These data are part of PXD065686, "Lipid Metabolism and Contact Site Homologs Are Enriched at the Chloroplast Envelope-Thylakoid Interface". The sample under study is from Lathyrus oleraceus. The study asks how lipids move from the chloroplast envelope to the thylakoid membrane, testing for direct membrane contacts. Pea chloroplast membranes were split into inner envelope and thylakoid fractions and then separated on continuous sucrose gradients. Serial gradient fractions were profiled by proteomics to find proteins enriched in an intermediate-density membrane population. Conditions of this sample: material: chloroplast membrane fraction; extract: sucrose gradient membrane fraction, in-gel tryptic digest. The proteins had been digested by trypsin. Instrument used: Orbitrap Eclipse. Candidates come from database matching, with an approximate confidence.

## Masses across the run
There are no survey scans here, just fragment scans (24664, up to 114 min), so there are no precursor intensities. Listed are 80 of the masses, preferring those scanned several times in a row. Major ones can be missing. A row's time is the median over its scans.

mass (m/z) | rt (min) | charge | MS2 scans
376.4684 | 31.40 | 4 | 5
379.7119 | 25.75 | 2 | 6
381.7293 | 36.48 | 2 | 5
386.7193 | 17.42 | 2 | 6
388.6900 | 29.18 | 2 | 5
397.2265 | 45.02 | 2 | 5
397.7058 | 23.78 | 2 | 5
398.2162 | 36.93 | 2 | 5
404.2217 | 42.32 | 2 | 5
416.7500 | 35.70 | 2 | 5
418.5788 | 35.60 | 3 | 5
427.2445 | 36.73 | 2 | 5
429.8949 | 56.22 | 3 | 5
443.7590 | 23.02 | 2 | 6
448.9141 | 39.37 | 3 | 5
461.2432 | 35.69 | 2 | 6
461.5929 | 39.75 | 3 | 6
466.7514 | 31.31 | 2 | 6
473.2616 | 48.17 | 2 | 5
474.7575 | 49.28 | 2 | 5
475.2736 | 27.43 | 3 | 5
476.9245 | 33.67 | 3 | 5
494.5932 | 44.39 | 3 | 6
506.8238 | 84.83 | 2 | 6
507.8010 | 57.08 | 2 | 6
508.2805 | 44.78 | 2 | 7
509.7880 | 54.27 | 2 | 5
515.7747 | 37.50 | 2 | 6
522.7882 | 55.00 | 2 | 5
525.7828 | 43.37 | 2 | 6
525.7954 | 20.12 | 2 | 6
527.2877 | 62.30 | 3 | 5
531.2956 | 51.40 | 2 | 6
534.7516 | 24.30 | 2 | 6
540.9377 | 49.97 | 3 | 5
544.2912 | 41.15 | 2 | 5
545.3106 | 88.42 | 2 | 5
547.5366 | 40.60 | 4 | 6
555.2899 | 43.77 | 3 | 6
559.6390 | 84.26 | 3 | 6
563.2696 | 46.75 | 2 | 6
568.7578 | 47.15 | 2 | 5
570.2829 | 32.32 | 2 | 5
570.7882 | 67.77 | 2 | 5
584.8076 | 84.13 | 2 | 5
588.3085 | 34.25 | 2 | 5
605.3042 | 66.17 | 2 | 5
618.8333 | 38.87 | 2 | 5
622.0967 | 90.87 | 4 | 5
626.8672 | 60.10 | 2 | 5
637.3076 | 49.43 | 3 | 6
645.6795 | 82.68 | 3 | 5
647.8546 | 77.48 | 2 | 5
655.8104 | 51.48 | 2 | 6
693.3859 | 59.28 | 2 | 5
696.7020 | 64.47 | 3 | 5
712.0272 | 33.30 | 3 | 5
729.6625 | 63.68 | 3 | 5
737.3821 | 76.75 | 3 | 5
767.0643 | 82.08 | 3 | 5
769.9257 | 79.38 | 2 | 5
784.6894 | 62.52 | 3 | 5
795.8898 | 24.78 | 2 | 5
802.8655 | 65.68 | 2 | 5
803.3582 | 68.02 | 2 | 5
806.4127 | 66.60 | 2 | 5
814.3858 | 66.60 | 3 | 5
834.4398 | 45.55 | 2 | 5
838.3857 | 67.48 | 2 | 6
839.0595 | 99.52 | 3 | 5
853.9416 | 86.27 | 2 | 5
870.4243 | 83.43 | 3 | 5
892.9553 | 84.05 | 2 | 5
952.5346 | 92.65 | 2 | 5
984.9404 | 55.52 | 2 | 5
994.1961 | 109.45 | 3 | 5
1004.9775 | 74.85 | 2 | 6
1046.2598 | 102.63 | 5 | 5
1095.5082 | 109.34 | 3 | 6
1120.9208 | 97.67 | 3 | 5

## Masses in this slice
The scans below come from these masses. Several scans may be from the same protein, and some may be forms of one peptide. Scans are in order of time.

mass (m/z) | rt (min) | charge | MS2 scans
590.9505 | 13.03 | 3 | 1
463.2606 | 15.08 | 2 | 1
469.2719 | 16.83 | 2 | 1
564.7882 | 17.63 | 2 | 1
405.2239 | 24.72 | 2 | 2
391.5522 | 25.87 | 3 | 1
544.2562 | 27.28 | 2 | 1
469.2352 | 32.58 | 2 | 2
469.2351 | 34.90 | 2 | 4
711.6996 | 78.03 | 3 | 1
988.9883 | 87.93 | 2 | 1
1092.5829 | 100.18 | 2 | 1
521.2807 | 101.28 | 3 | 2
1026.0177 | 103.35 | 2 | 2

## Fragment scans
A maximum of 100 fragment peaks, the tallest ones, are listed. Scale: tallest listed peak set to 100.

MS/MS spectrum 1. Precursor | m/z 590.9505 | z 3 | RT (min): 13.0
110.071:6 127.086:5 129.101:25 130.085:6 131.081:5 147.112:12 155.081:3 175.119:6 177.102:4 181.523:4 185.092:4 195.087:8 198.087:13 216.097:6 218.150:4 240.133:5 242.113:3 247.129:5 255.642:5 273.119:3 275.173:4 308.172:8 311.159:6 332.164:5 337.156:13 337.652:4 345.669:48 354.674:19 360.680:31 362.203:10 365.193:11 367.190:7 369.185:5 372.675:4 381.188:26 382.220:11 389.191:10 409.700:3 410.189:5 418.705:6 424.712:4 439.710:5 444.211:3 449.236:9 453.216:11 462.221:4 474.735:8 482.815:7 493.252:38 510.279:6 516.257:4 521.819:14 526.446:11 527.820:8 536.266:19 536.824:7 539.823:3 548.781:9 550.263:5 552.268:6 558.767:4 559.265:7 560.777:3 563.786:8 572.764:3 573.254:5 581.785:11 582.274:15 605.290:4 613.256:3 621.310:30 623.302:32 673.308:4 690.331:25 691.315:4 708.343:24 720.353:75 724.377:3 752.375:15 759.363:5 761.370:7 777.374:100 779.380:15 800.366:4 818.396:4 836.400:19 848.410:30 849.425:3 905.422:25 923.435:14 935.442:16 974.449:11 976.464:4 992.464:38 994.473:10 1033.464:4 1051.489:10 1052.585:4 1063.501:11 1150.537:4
Top hit: HGLGQQSAGSAGPSSSSGAK, very high, 99%
Annotated peaks: y9 777.374, y8 720.353, b7-18^2 345.669, y12 992.464, b5 493.252, y7 623.302, y8^2 360.680, b6 621.310, y10 848.410, b8-18^2 381.188, b10-18 905.422, y1-18 129.101, b7-18 690.331, b7 708.343, b9 836.400, b7^2 354.674, y6 536.266, y11 935.442, b8 779.380, b10 923.435, int QS-18 198.087, y1 147.112, b10-18^2 453.216, b4 365.193, y12-18 974.449, y13 1063.501, b12 1051.489, y9^2 389.191, b11 994.473, y4 362.203, y5 449.236, b2 195.087, b3 308.172, b8-18 761.370, b6^2 311.159, immonium H 110.071, y1-17 130.085, b9^2 418.705, int QS 216.097, y9-18 759.363, int GP-28 127.086, b5^2 247.129, b9-17^2 410.189, b9-18 818.396, y14 1150.537, b10^2 462.221, int PS 185.092, y3 275.173, y10^2 424.712, y2 218.150, y7-18 605.290, b11-18 976.464, b7-17 691.315, int GPS 242.113, b9-18^2 409.700, int GP 155.081, int GSAG 273.119

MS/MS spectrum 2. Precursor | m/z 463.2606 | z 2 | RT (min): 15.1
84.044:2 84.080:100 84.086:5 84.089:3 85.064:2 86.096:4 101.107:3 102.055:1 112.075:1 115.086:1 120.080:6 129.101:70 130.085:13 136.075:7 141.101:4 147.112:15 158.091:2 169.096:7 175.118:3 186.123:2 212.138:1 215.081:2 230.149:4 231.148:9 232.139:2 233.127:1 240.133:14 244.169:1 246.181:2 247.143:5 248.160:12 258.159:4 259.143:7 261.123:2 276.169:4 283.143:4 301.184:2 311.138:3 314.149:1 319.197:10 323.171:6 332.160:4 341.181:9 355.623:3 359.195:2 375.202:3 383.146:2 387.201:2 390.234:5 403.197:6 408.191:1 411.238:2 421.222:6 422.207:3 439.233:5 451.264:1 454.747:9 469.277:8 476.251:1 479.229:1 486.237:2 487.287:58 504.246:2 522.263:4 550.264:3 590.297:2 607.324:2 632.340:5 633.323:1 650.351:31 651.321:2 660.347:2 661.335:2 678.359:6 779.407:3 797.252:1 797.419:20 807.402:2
Top hit: KFYPAATK, very high, 99%
Annotated peaks: immonium K-17 84.080, y1-18 129.101, y5 487.287, y6 650.351, y7 797.419, y1 147.112, int PAA 240.133, y1-17 130.085, y2 248.160, y3 319.197, int PAAT 341.181, prec-17^2 454.747, y5-18 469.277, immonium Y 136.075, b2-17 259.143, int PA 169.096, immonium F 120.080, int YPAA 403.197, b3-18 421.222, b6 678.359, y6-18 632.340, b3 439.233, y4 390.234, b2-18 258.159, int FY-28 283.143, b2 276.169, y2-18 230.149, int PA-28 141.101, int YPA 332.160, b7 779.407, a1 101.107, b3-17 422.207, int FY 311.138, b5 607.324, a3 411.238, y3-18 301.184, int YP 261.123, b6-18 660.347, b6-17 661.335, b5-17 590.297, int YP-28 233.127, int FYP 408.191, y6-17 633.323, int FYPA 479.229

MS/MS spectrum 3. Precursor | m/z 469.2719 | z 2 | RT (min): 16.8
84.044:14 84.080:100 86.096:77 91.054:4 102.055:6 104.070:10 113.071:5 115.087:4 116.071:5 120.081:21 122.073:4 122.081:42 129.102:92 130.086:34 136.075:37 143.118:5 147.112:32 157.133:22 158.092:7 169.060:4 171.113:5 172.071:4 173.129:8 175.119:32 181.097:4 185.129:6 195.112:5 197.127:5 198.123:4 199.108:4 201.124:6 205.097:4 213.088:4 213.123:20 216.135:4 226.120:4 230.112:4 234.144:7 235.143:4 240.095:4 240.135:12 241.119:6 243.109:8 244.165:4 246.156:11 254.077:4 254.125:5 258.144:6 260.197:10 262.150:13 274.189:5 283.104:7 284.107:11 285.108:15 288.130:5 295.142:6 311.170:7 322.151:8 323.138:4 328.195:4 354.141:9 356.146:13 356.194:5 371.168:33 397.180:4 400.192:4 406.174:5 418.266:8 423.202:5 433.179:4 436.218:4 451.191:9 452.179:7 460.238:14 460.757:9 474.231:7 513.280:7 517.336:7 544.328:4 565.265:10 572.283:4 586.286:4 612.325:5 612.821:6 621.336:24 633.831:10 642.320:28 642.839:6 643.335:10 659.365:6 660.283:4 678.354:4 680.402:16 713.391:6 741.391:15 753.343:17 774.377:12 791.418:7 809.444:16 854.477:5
Top hit: KEYVSALK, very high, 99%
Annotated peaks: immonium K-17 84.080, y1-18 129.102, immonium L/I 86.096, immonium Y 136.075, y1-17 130.086, y1 147.112, y6 680.402, y7 809.444, immonium E-18 84.044, b2-18 240.135, y2 260.197, prec-17^2 460.757, y4 418.266, y5 517.336, b7 791.418, immonium E 102.055, b2 258.144, y4-17^2 201.124, b2-17 241.119, b6 678.354

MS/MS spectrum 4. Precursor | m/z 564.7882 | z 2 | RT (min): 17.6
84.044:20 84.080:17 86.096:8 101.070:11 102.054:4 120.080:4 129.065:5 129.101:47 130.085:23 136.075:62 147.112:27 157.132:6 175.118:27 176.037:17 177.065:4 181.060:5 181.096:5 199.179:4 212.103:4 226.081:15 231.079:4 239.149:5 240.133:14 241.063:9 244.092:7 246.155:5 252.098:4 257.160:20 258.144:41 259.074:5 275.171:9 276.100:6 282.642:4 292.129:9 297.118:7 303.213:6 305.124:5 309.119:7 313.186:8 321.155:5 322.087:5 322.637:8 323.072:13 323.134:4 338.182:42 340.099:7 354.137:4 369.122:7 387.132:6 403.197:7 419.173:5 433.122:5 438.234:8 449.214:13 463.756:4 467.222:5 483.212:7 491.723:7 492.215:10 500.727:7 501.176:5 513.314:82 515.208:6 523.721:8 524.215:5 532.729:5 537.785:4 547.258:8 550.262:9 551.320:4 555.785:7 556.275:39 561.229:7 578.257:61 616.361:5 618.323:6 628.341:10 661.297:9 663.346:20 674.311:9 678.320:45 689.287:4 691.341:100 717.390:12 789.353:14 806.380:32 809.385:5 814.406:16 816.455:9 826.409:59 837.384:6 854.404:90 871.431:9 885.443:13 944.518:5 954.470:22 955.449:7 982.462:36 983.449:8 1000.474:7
Top hit: RYEELYQK, very high, 99%
Annotated peaks: b5 691.341, b6 854.404, immonium Y 136.075, b4 578.257, a6 826.409, y1-18 129.101, y2-17 258.144, prec-17^2 556.275, b7 982.462, y1 147.112, y1-17 130.085, a7 954.470, immonium E-18 84.044, y2-18 257.160, a5 663.346, immonium K-17 84.080, b3 449.214, immonium Q 101.070, a4 550.262, b5-17 674.311, y2 275.171, int YQ 292.129, y3 438.234, immonium L/I 86.096, b4-17 561.229, y7-17 955.449, prec-18^2 555.785, b6-17 837.384, y4 551.320, immonium E 102.054

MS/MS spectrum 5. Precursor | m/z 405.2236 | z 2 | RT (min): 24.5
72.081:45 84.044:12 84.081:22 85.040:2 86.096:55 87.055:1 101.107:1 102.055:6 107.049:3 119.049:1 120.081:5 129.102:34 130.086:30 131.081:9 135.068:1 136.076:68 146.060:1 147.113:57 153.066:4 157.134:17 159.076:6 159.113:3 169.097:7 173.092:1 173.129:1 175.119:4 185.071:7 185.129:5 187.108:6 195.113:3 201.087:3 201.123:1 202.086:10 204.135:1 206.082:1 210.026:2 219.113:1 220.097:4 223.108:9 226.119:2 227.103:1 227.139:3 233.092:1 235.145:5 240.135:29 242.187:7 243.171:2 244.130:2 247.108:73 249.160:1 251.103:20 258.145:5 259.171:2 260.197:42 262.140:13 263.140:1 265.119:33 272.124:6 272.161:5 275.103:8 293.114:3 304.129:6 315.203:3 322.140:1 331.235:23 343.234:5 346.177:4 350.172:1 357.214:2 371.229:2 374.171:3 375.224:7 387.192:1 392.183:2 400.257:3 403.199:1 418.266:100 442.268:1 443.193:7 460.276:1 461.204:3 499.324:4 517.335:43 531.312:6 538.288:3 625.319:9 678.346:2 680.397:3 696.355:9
Compared with scan 3, the neutral mass is about 128.10 Da lighter. The peaks in common include scan 3's y1, y2, y4, y5 and y6.
Top hit: EYVSALK, very high, 98%
Annotated peaks: y4 418.266, immonium Y 136.076, y1 147.113, immonium L/I 86.096, immonium V 72.081, y5 517.335, y2 260.197, y1-18 129.102, a2 265.119, y1-17 130.086, int VSA-18 240.135, y3 331.235, immonium K-17 84.081, int AL-28 157.134, immonium E-18 84.044, int SA-28 131.081, b2-18 275.103, int VS-18 169.097, y2-18 242.187, a1 102.055, int SA 159.076, int VS 187.108, int VSA 258.145, int YV-28 235.145, int SAL 272.161, int AL 185.129, y5-18 499.324, int VS-28 159.113, y6 680.397, b2 293.114, b3-18 374.171, y4-18 400.257, b4-18 461.204, int VSAL 371.229, b3 392.183, y5^2 259.171, y2-17 243.171, int YV 263.140, int YVS 350.172, y4-17^2 201.123, immonium K 101.107

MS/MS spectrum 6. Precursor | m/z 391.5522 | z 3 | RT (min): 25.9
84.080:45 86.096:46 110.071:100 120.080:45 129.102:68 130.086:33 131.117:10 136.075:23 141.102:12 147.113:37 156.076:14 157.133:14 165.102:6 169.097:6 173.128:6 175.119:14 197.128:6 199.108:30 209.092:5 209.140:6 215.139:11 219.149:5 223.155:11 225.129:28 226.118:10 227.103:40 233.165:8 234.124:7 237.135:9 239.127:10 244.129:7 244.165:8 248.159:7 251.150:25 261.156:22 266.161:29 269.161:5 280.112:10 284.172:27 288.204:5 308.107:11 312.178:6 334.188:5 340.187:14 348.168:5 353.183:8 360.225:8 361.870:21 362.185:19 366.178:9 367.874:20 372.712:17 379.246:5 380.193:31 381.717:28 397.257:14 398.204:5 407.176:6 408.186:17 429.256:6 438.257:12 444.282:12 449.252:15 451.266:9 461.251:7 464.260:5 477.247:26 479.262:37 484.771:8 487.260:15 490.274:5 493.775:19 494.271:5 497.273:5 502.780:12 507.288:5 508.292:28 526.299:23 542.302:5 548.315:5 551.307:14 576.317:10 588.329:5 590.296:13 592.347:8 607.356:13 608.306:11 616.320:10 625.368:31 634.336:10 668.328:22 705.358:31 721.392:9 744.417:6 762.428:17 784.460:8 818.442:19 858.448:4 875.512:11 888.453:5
Top hit: APELHVEIHK, very high, 99%
Annotated peaks: immonium H 110.071, y1-18 129.102, immonium L/I 86.096, immonium K-17 84.080, y1 147.113, int ELHV 479.262, y1-17 130.086, int PELHVE 705.358, int ELH 380.193, y5 625.368, y2-18 266.161, y6^2 381.717, y4-18 508.292, y2 284.172, int PELH 477.247, y4 526.299, y9^3 367.874, y8-18^2 493.775, int ELH-18 362.185, y6-18^2 372.712, y6 762.428, y9^2 551.307, int PEL 340.187, y3 397.257, y5-18 607.356, y8^2 502.780, a2 141.102, y7^2 438.257, y7 875.512, int PELHV 576.317, int HVE 366.178, b2 169.097, y6-18 744.417, y7-18^2 429.256, int HVE-18 348.168, y3-18 379.246, y9-18^2 542.302, y8-17^2 494.271

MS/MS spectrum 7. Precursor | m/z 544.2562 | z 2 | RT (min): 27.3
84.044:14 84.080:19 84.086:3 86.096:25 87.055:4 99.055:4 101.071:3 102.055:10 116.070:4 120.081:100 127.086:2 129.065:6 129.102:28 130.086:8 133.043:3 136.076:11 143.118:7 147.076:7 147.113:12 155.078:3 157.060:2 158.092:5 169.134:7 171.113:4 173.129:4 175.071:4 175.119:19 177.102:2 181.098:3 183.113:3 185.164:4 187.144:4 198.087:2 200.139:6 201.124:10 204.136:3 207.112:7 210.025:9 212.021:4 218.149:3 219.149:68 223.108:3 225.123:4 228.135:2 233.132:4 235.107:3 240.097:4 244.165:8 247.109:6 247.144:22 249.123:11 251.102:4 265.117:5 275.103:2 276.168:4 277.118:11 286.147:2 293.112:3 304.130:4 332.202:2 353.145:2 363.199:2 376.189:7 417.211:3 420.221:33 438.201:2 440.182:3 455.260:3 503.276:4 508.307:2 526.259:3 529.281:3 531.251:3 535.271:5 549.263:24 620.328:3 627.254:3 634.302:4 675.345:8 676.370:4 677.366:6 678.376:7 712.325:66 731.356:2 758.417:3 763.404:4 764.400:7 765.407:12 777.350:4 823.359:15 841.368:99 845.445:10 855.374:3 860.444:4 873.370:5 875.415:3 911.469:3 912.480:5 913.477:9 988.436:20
Top hit: VFEYEGSTR, very high, 99%
Annotated peaks: immonium F 120.081, y7 841.368, a2 219.149, y6 712.325, y4 420.221, y5 549.263, b2 247.144, y8 988.436, y1 175.119, y7-18 823.359, immonium E-18 84.044, int FE 277.118, immonium Y 136.076, int FE-28 249.123, immonium E 102.055, b3 376.189, y1-17 158.092, int EY-28 265.117, y2 276.168, y5-18 531.251, int EY 293.112, int FEY 440.182, int EY-18 275.103, y3 363.199

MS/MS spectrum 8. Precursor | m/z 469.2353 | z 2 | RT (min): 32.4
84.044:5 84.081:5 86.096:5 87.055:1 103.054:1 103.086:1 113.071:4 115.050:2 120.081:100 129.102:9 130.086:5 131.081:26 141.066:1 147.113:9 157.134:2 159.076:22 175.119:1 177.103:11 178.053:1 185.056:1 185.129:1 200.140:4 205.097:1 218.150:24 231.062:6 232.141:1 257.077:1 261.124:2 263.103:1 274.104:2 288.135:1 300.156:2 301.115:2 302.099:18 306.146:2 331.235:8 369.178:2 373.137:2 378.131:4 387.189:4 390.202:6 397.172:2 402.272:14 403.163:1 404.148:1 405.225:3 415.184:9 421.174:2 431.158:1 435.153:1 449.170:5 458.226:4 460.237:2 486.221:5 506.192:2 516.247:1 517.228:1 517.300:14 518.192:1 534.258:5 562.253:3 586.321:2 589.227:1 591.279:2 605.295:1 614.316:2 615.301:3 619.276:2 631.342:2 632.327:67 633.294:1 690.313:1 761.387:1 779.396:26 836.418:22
Top hit: unidentified
Several fragments fit a peptide of similar m/z: TGFNDAIAK (2+, m/z 468.74): y1 147.113, b2 159.076, y2 218.150, b3 306.146, y3 331.235, y4 402.272, y5 517.300, y6 631.342

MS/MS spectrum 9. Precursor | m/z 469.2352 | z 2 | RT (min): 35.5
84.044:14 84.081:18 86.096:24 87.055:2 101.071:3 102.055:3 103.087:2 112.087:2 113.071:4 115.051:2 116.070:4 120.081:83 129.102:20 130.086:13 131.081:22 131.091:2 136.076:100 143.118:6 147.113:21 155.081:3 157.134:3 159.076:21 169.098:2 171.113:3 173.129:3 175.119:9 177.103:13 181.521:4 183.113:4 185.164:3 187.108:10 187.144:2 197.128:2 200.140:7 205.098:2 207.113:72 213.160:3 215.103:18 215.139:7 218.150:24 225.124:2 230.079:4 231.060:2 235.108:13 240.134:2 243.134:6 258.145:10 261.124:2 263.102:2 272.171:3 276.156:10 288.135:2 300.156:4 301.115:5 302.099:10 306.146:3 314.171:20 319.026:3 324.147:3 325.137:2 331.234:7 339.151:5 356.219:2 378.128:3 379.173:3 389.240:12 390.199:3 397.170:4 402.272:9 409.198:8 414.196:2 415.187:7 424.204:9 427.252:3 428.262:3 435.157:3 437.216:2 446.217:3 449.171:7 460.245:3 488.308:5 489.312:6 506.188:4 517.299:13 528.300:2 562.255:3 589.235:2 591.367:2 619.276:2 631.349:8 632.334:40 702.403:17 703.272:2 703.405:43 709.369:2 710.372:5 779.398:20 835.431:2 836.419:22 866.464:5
Top hit: no reliable match
Several fragments fit a peptide of similar m/z: TGFNDAIAK (2+, m/z 468.74): y1 147.113, b2 159.076, y2 218.150, b3 306.146, y3 331.234, y4 402.272, y5 517.299, y8 835.431

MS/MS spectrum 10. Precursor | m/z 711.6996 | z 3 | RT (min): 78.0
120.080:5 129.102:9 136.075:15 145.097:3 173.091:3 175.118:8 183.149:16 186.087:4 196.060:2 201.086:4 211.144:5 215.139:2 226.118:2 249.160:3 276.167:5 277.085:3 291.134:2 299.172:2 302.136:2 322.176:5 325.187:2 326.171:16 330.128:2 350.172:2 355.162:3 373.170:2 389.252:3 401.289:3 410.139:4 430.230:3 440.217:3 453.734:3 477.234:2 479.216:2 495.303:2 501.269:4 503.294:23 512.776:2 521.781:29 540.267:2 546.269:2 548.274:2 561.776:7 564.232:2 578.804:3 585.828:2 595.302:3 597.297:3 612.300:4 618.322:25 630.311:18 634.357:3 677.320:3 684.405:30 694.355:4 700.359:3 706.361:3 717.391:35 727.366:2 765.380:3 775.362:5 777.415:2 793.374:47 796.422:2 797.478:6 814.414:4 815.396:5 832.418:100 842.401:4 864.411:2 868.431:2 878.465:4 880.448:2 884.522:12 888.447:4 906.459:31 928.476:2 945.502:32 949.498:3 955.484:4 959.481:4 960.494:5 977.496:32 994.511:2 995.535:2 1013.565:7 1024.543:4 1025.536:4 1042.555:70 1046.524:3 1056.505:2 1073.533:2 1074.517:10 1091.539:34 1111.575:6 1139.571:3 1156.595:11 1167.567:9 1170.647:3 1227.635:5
Top hit: KTAEAEYLANPLDVDNLTR, very high, 99%
Annotated peaks: y7 832.418, y9 1042.555, b7 793.374, y6 717.391, b10 1091.539, y8 945.502, b9 977.496, b8 906.459, y9^2 521.781, y5 618.322, y4 503.294, b6 630.311, int PL-28 183.149, int PLD 326.171, immonium Y 136.075, y10 1156.595, b10-17 1074.517, y1 175.118, b7-18 775.362, y11 1227.635, int PL 211.144, y7-17 815.396, y2 276.167, y9-17 1025.536, y7-18 814.414, int AN 186.087, b8-18 888.447, b5 501.269, y9-18 1024.543, int AE 201.086, b9-18 959.481, b6-18 612.300, a8 878.465, a7 765.380, b4 430.230, int TA-28 145.097, a9 949.498, int TA 173.091, int NPLD 440.217, y3 389.252, y10-17 1139.571, y6-17 700.359, y10^2 578.804, b8^2 453.734, b16-17^2 864.411, b10-18 1073.533, int NPL 325.187, int LAN 299.172, int PLDVD 540.267, y8-17 928.476, y9-18^2 512.776, int AEYL 477.234, int TAEA 373.170, int TAE 302.136, int EAE 330.128, b10^2 546.269, int LT 215.139

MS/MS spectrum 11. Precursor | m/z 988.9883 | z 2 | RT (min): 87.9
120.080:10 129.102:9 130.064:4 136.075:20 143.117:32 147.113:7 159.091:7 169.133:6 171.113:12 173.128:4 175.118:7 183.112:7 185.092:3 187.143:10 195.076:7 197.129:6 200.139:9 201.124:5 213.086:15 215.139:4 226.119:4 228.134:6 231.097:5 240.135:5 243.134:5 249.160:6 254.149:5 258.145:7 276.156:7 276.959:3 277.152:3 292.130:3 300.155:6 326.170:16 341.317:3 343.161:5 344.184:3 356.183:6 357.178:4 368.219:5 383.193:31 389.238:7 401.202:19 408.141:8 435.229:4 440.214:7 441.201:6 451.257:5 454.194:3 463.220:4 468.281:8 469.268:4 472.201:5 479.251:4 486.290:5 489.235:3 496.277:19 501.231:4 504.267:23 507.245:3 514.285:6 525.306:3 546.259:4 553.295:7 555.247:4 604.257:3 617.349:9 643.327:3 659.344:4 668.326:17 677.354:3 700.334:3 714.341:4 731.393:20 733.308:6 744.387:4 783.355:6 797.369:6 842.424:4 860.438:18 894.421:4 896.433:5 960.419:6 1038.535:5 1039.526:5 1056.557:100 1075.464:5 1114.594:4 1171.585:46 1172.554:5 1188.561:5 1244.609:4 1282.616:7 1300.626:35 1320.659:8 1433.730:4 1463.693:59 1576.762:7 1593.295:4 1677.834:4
Top hit: GIETLYEDPVENIDIEK, very high, 99%
Annotated peaks: y9 1056.557, y12 1463.693, y10 1171.585, y11 1300.626, a2 143.117, b4-18 383.193, y4 504.267, y6 731.393, immonium Y 136.075, b5-18 496.277, b4 401.202, y7 860.438, int PVENID 668.326, int PVE 326.170, int DP 213.086, b2 171.113, int TL-28 187.143, y5 617.349, int NI-28 200.139, y1-18 129.102, int YED 408.141, y2-18 258.145, y11-18 1282.616, y13 1576.762, int PVEN 440.214, y2 276.156, y1 147.113, int PVENI 553.295, y3 389.238, int NI 228.134, b5 514.285, int PV 197.129, b3 300.155, int PV-28 169.133, int EDPV 441.201, int LY-28 249.160, y9-17 1039.526, int IE 243.134, a5 486.290, int ET 231.097, int ENID 472.201, int VEN 343.161, int ENI 357.178, b6-18 659.344, y14 1677.834, y7-18 842.424, int TL 215.139, int IET 344.184, b6 677.354, int ETLY 507.245, int DP-28 185.092, int LY 277.152

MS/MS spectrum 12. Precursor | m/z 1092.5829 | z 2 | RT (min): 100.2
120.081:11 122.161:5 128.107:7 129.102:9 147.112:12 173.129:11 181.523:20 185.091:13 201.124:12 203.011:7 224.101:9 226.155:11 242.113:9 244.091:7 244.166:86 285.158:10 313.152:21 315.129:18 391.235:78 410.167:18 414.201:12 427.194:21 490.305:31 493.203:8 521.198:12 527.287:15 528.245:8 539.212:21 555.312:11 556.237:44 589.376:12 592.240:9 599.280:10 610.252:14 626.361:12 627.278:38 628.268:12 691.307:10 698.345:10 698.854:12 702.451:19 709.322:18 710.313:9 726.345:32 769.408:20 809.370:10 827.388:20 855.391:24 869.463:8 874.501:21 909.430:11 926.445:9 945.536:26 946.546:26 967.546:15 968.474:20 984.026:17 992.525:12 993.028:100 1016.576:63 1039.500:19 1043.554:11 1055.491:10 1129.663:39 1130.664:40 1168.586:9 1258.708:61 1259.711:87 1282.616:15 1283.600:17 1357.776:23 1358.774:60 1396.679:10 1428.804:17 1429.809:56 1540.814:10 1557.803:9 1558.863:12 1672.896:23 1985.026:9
Top hit: VTPSGANEAVEIAAGDLVVFPK, very high, 99%
Annotated peaks: y12 isotope 1259.711, y2 244.166, y3 391.235, y10 1016.576, y12 1258.708, int PSGANE 556.237, y11 isotope 1130.664, y11 1129.663, y4 490.305, y9 isotope 946.546, y9 945.536, y13 1357.776, y8 874.501, int PSGA 313.152, int PSGAN 427.194, b9 827.388, y6 702.451, int ANE 315.129, y14 1428.804, y20-17^2 984.026, y20^2 992.525, int NEAV 414.201, b2 201.124, y5 589.376, y1 147.112, b10-17 909.430, immonium F 120.081, a2 173.129, y2-18 226.155, y15-17 1540.814, b9-18 809.370, b11 1055.491, y1-18 129.102, b10 926.445, b12 1168.586, int PSG-18 224.101, int PSG 242.113, int AGD 244.091

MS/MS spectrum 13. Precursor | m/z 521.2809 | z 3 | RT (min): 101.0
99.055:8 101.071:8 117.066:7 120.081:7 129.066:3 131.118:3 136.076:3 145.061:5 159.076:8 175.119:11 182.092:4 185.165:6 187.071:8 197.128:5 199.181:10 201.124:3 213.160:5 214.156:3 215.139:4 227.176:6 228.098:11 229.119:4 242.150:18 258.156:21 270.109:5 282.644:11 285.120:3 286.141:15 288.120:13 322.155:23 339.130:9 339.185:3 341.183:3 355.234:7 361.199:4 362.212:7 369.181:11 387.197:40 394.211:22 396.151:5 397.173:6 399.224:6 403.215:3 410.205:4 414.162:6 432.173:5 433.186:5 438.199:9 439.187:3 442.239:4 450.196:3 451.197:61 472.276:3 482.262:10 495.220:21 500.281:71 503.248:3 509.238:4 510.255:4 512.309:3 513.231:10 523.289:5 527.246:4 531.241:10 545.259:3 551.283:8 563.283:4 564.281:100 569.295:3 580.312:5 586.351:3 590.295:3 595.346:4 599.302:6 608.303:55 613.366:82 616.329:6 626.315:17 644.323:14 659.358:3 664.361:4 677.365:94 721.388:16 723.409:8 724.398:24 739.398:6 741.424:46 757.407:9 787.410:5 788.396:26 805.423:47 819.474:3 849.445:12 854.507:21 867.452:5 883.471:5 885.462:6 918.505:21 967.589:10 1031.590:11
Top hit: GSTGEVLLQLLEM(ox)R, very high, 99%
Annotated peaks: y4 564.281, y5 677.365, y5-64 613.366, y4-64 500.281, y3 451.197, y6 805.423, y6-64 741.424, y3-64 387.197, y6-17 788.396, y2 322.155, y6-18^2 394.211, y7 918.505, y2-64 258.156, y7-64 854.507, int LQ 242.150, b7-18 626.315, int GEV 286.141, b7 644.323, int TGE 288.120, y1 175.119, y4^2 282.644, y8 1031.590, b3-18 228.098, y8-64 967.589, int LL-28 199.181, b6 531.241, b6-18 513.231, b8 757.407, immonium Q 101.071, int GE 187.071, int TG 159.076, int LLQ 355.234, a2 117.066, int GEVL 399.224, b8-18 739.398, int VL-28 185.165, int LL 227.176, a7 616.329, b9 885.462, b5-18 414.162, int TGE-18 270.109, y3-18 433.186, b2 145.061, b9-18 867.452, y6-18 787.410, b5 432.173, int VL 213.160, int EV 229.119, y6^2 403.215, int EV-28 201.124, b4-18 285.120, y5^2 339.185, a6 503.248, y5-18 659.358, int LQ-28 214.156

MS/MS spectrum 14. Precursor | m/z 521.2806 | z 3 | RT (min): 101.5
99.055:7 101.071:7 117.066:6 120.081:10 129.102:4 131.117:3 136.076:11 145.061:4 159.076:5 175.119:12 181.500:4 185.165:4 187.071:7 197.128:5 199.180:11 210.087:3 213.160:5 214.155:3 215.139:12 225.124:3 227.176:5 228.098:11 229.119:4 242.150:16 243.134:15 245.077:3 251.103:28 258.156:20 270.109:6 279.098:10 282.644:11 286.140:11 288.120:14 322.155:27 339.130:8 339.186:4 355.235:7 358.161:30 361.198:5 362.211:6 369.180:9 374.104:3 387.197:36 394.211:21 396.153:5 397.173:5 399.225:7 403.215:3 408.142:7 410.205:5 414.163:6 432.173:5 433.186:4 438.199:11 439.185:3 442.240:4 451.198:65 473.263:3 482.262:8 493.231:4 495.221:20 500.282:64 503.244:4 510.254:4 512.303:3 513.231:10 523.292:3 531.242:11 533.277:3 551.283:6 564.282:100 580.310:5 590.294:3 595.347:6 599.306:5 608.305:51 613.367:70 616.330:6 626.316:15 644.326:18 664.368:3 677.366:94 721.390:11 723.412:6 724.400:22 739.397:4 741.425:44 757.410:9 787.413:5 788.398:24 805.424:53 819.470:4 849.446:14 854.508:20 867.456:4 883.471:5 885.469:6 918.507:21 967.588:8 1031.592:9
The same precursor as scan 13 and at about the same time. Recurring here: scan 13's y4, y4^2, y5, y5^2, y6, y6^2, y7 and y8.
Top hit: GSTGEVLLQLLEM(ox)R, very high, 99%
Annotated peaks: y4 564.282, y5 677.366, y5-64 613.367, y3 451.198, y4-64 500.282, y6 805.424, y6-64 741.425, y3-64 387.197, y2 322.155, y6-17 788.398, y6-18^2 394.211, y7 918.507, y7-64 854.508, y2-64 258.156, b7 644.326, int LQ 242.150, int LE 243.134, b7-18 626.316, int TGE 288.120, y1 175.119, int LE-28 215.139, int LL-28 199.180, b6 531.242, b3-18 228.098, int GEV 286.140, y4^2 282.644, b6-18 513.231, y8 1031.592, b8 757.410, y8-64 967.588, int LLQ 355.235, int GEVL 399.225, int GE 187.071, immonium Q 101.071, b5-18 414.163, int TGE-18 270.109, a2 117.066, b9 885.469, a7 616.330, b5 432.173, int TG 159.076, y6-18 787.413, int LL 227.176, int VL 213.160, int VL-28 185.165, a6 503.244, b8-18 739.397, int EV 229.119, y3-18 433.186, b9-18 867.456, b2 145.061, y5^2 339.186, int LQ-28 214.155, y12^3 473.263, y6^2 403.215, int LE-18 225.124

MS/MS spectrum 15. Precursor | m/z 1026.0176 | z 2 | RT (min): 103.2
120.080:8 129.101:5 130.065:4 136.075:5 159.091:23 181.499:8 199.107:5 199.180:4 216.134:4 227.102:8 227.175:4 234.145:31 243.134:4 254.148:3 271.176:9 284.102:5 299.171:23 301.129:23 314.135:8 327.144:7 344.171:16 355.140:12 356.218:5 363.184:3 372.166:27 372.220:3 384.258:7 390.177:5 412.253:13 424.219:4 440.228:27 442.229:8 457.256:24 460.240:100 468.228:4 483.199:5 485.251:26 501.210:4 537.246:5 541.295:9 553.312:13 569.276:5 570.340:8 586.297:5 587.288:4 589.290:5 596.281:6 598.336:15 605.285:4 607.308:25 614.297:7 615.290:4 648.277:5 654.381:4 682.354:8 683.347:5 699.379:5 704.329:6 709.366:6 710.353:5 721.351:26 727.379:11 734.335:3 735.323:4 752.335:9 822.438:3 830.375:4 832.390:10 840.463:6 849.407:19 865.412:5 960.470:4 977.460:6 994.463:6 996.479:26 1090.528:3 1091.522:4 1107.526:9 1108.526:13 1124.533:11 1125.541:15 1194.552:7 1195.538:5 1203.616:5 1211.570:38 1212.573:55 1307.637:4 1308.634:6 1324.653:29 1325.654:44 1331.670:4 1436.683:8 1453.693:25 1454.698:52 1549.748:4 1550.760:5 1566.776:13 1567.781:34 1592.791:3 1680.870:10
Top hit: WGGALLELSQFQNFPESK, very high, 99%
Annotated peaks: y4 460.240, y10 isotope 1212.573, y11 isotope 1325.654, y10 1211.570, y2 234.145, y11 1324.653, b4 372.166, y6 721.351, b5 485.251, y8 996.479, y5 607.308, y12 1453.693, a5 457.256, b3 301.129, int GGAL 299.171, immonium W 159.091, y7 849.407, a4 344.171, y9 isotope 1125.541, b6 598.336, y13 1566.776, b7 727.379, y9 1124.533, y7-17 832.390, y4-18 442.229, immonium F 120.080, int PE 227.102, int PES 314.135, a6 570.340, y10-17 1194.552, b8 840.463, y11-17 isotope 1308.634, b7-18 709.366, y6-17 704.329, y1-18 129.101, a7 699.379, int FQN 390.177, y13-17 isotope 1550.760, int LLE 356.218, int PE-28 199.107, int FQNF 537.246, int LL 227.175, y11-17 1307.637, y2-18 216.134, int LE 243.134, int LL-28 199.180, y13-17 1549.748, y3 363.184

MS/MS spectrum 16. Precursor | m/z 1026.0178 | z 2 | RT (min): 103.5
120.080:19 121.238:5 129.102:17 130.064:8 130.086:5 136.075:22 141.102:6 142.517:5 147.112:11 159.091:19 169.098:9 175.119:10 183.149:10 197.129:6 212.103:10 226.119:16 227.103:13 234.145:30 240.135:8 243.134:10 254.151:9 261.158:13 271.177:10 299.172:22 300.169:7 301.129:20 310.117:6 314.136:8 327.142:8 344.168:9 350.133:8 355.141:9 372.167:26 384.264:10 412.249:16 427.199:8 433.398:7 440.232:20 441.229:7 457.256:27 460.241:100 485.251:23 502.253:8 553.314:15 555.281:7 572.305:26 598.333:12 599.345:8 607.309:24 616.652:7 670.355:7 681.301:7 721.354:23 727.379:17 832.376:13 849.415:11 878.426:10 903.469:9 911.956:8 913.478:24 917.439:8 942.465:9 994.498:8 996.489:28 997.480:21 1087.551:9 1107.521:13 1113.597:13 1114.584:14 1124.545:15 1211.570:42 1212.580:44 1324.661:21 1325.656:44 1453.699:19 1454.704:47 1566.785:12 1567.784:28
Same precursor as scan 15 and at about the same time. Recurring here: scan 15's y6, y7, y8, y9, y10, y11, y12 and y13.
Top hit: WGGALLELSQFQNFPESK, very high, 99%
Annotated peaks: y4 460.241, y10 isotope 1212.580, y10 1211.570, y2 234.145, y8 996.489, a5 457.256, b4 372.167, y5 607.309, b5 485.251, y6 721.354, int GGAL 299.172, y11 1324.661, b3 301.129, immonium F 120.080, y12 1453.699, immonium W 159.091, b7 727.379, y1-18 129.102, y9 1124.545, int PE 227.103, y9-17 1107.521, y13 1566.785, b6 598.333, y7 849.415, y1 147.112, int LE 243.134, int PES 314.136, y1-17 130.086

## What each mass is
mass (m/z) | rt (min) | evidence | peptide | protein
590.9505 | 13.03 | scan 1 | HGLGQQSAGSAGPSSSSGAK | Mitochondrial import receptor subunit tom20 (A0A9D5GWG0)
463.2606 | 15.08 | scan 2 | KFYPAATK | Tetratricopeptide repeat domain-containing protein pyg7 (A0A9D5A6Y0)
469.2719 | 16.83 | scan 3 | KEYVSALK | Tetratricopeptide repeat domain-containing protein pyg7 (A0A9D5A6Y0)
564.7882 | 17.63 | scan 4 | RYEELYQK | monodehydroascorbate reductase (NADH) (A0A9D4ZSE2)
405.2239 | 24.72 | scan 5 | EYVSALK | Tetratricopeptide repeat domain-containing protein pyg7 (A0A9D5A6Y0)
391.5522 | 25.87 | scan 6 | APELHVEIHK | Mitochondrial import receptor subunit tom20 (A0A9D5GWG0)
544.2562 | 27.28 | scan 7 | VFEYEGSTR | monodehydroascorbate reductase (NADH) (A0A9D4ZSE2)
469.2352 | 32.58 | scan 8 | unlabelled | -
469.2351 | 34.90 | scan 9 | unlabelled | -
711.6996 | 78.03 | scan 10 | KTAEAEYLANPLDVDNLTR | Mitochondrial import receptor subunit tom20 (A0A9D5GWG0)
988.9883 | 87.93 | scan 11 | GIETLYEDPVENIDIEK | monodehydroascorbate reductase (NADH) (A0A9D4ZSE2)
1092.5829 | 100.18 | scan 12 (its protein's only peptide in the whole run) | VTPSGANEAVEIAAGDLVVFPK | (S)-ureidoglycine aminohydrolase cupin domain-containing protein (A0A9D4WBI4) (rests on one peptide)
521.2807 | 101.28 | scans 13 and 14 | GSTGEVLLQLLEM(ox)R | rps4
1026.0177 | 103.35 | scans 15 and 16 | WGGALLELSQFQNFPESK | Mitochondrial import receptor subunit tom20 (A0A9D5GWG0)

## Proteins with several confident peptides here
- Scans 1, 6, 10, 15 and 16: 4 peptides of Mitochondrial import receptor subunit tom20 (KIW84_012257, A0A9D5GWG0). These scans cover residues 19-55 and 133-162 of its 205 residues.
- Scans 2, 3 and 5: 3 peptides of Tetratricopeptide repeat domain-containing protein pyg7 (KIW84_065046, A0A9D5A6Y0). These scans cover residues 203-210 and 275-282 of its 319 residues.
- Scans 4, 7 and 11: 3 peptides of monodehydroascorbate reductase (NADH) (KIW84_070820, A0A9D4ZSE2). These scans cover residues 137-153, 257-264 and 397-405 of its 491 residues.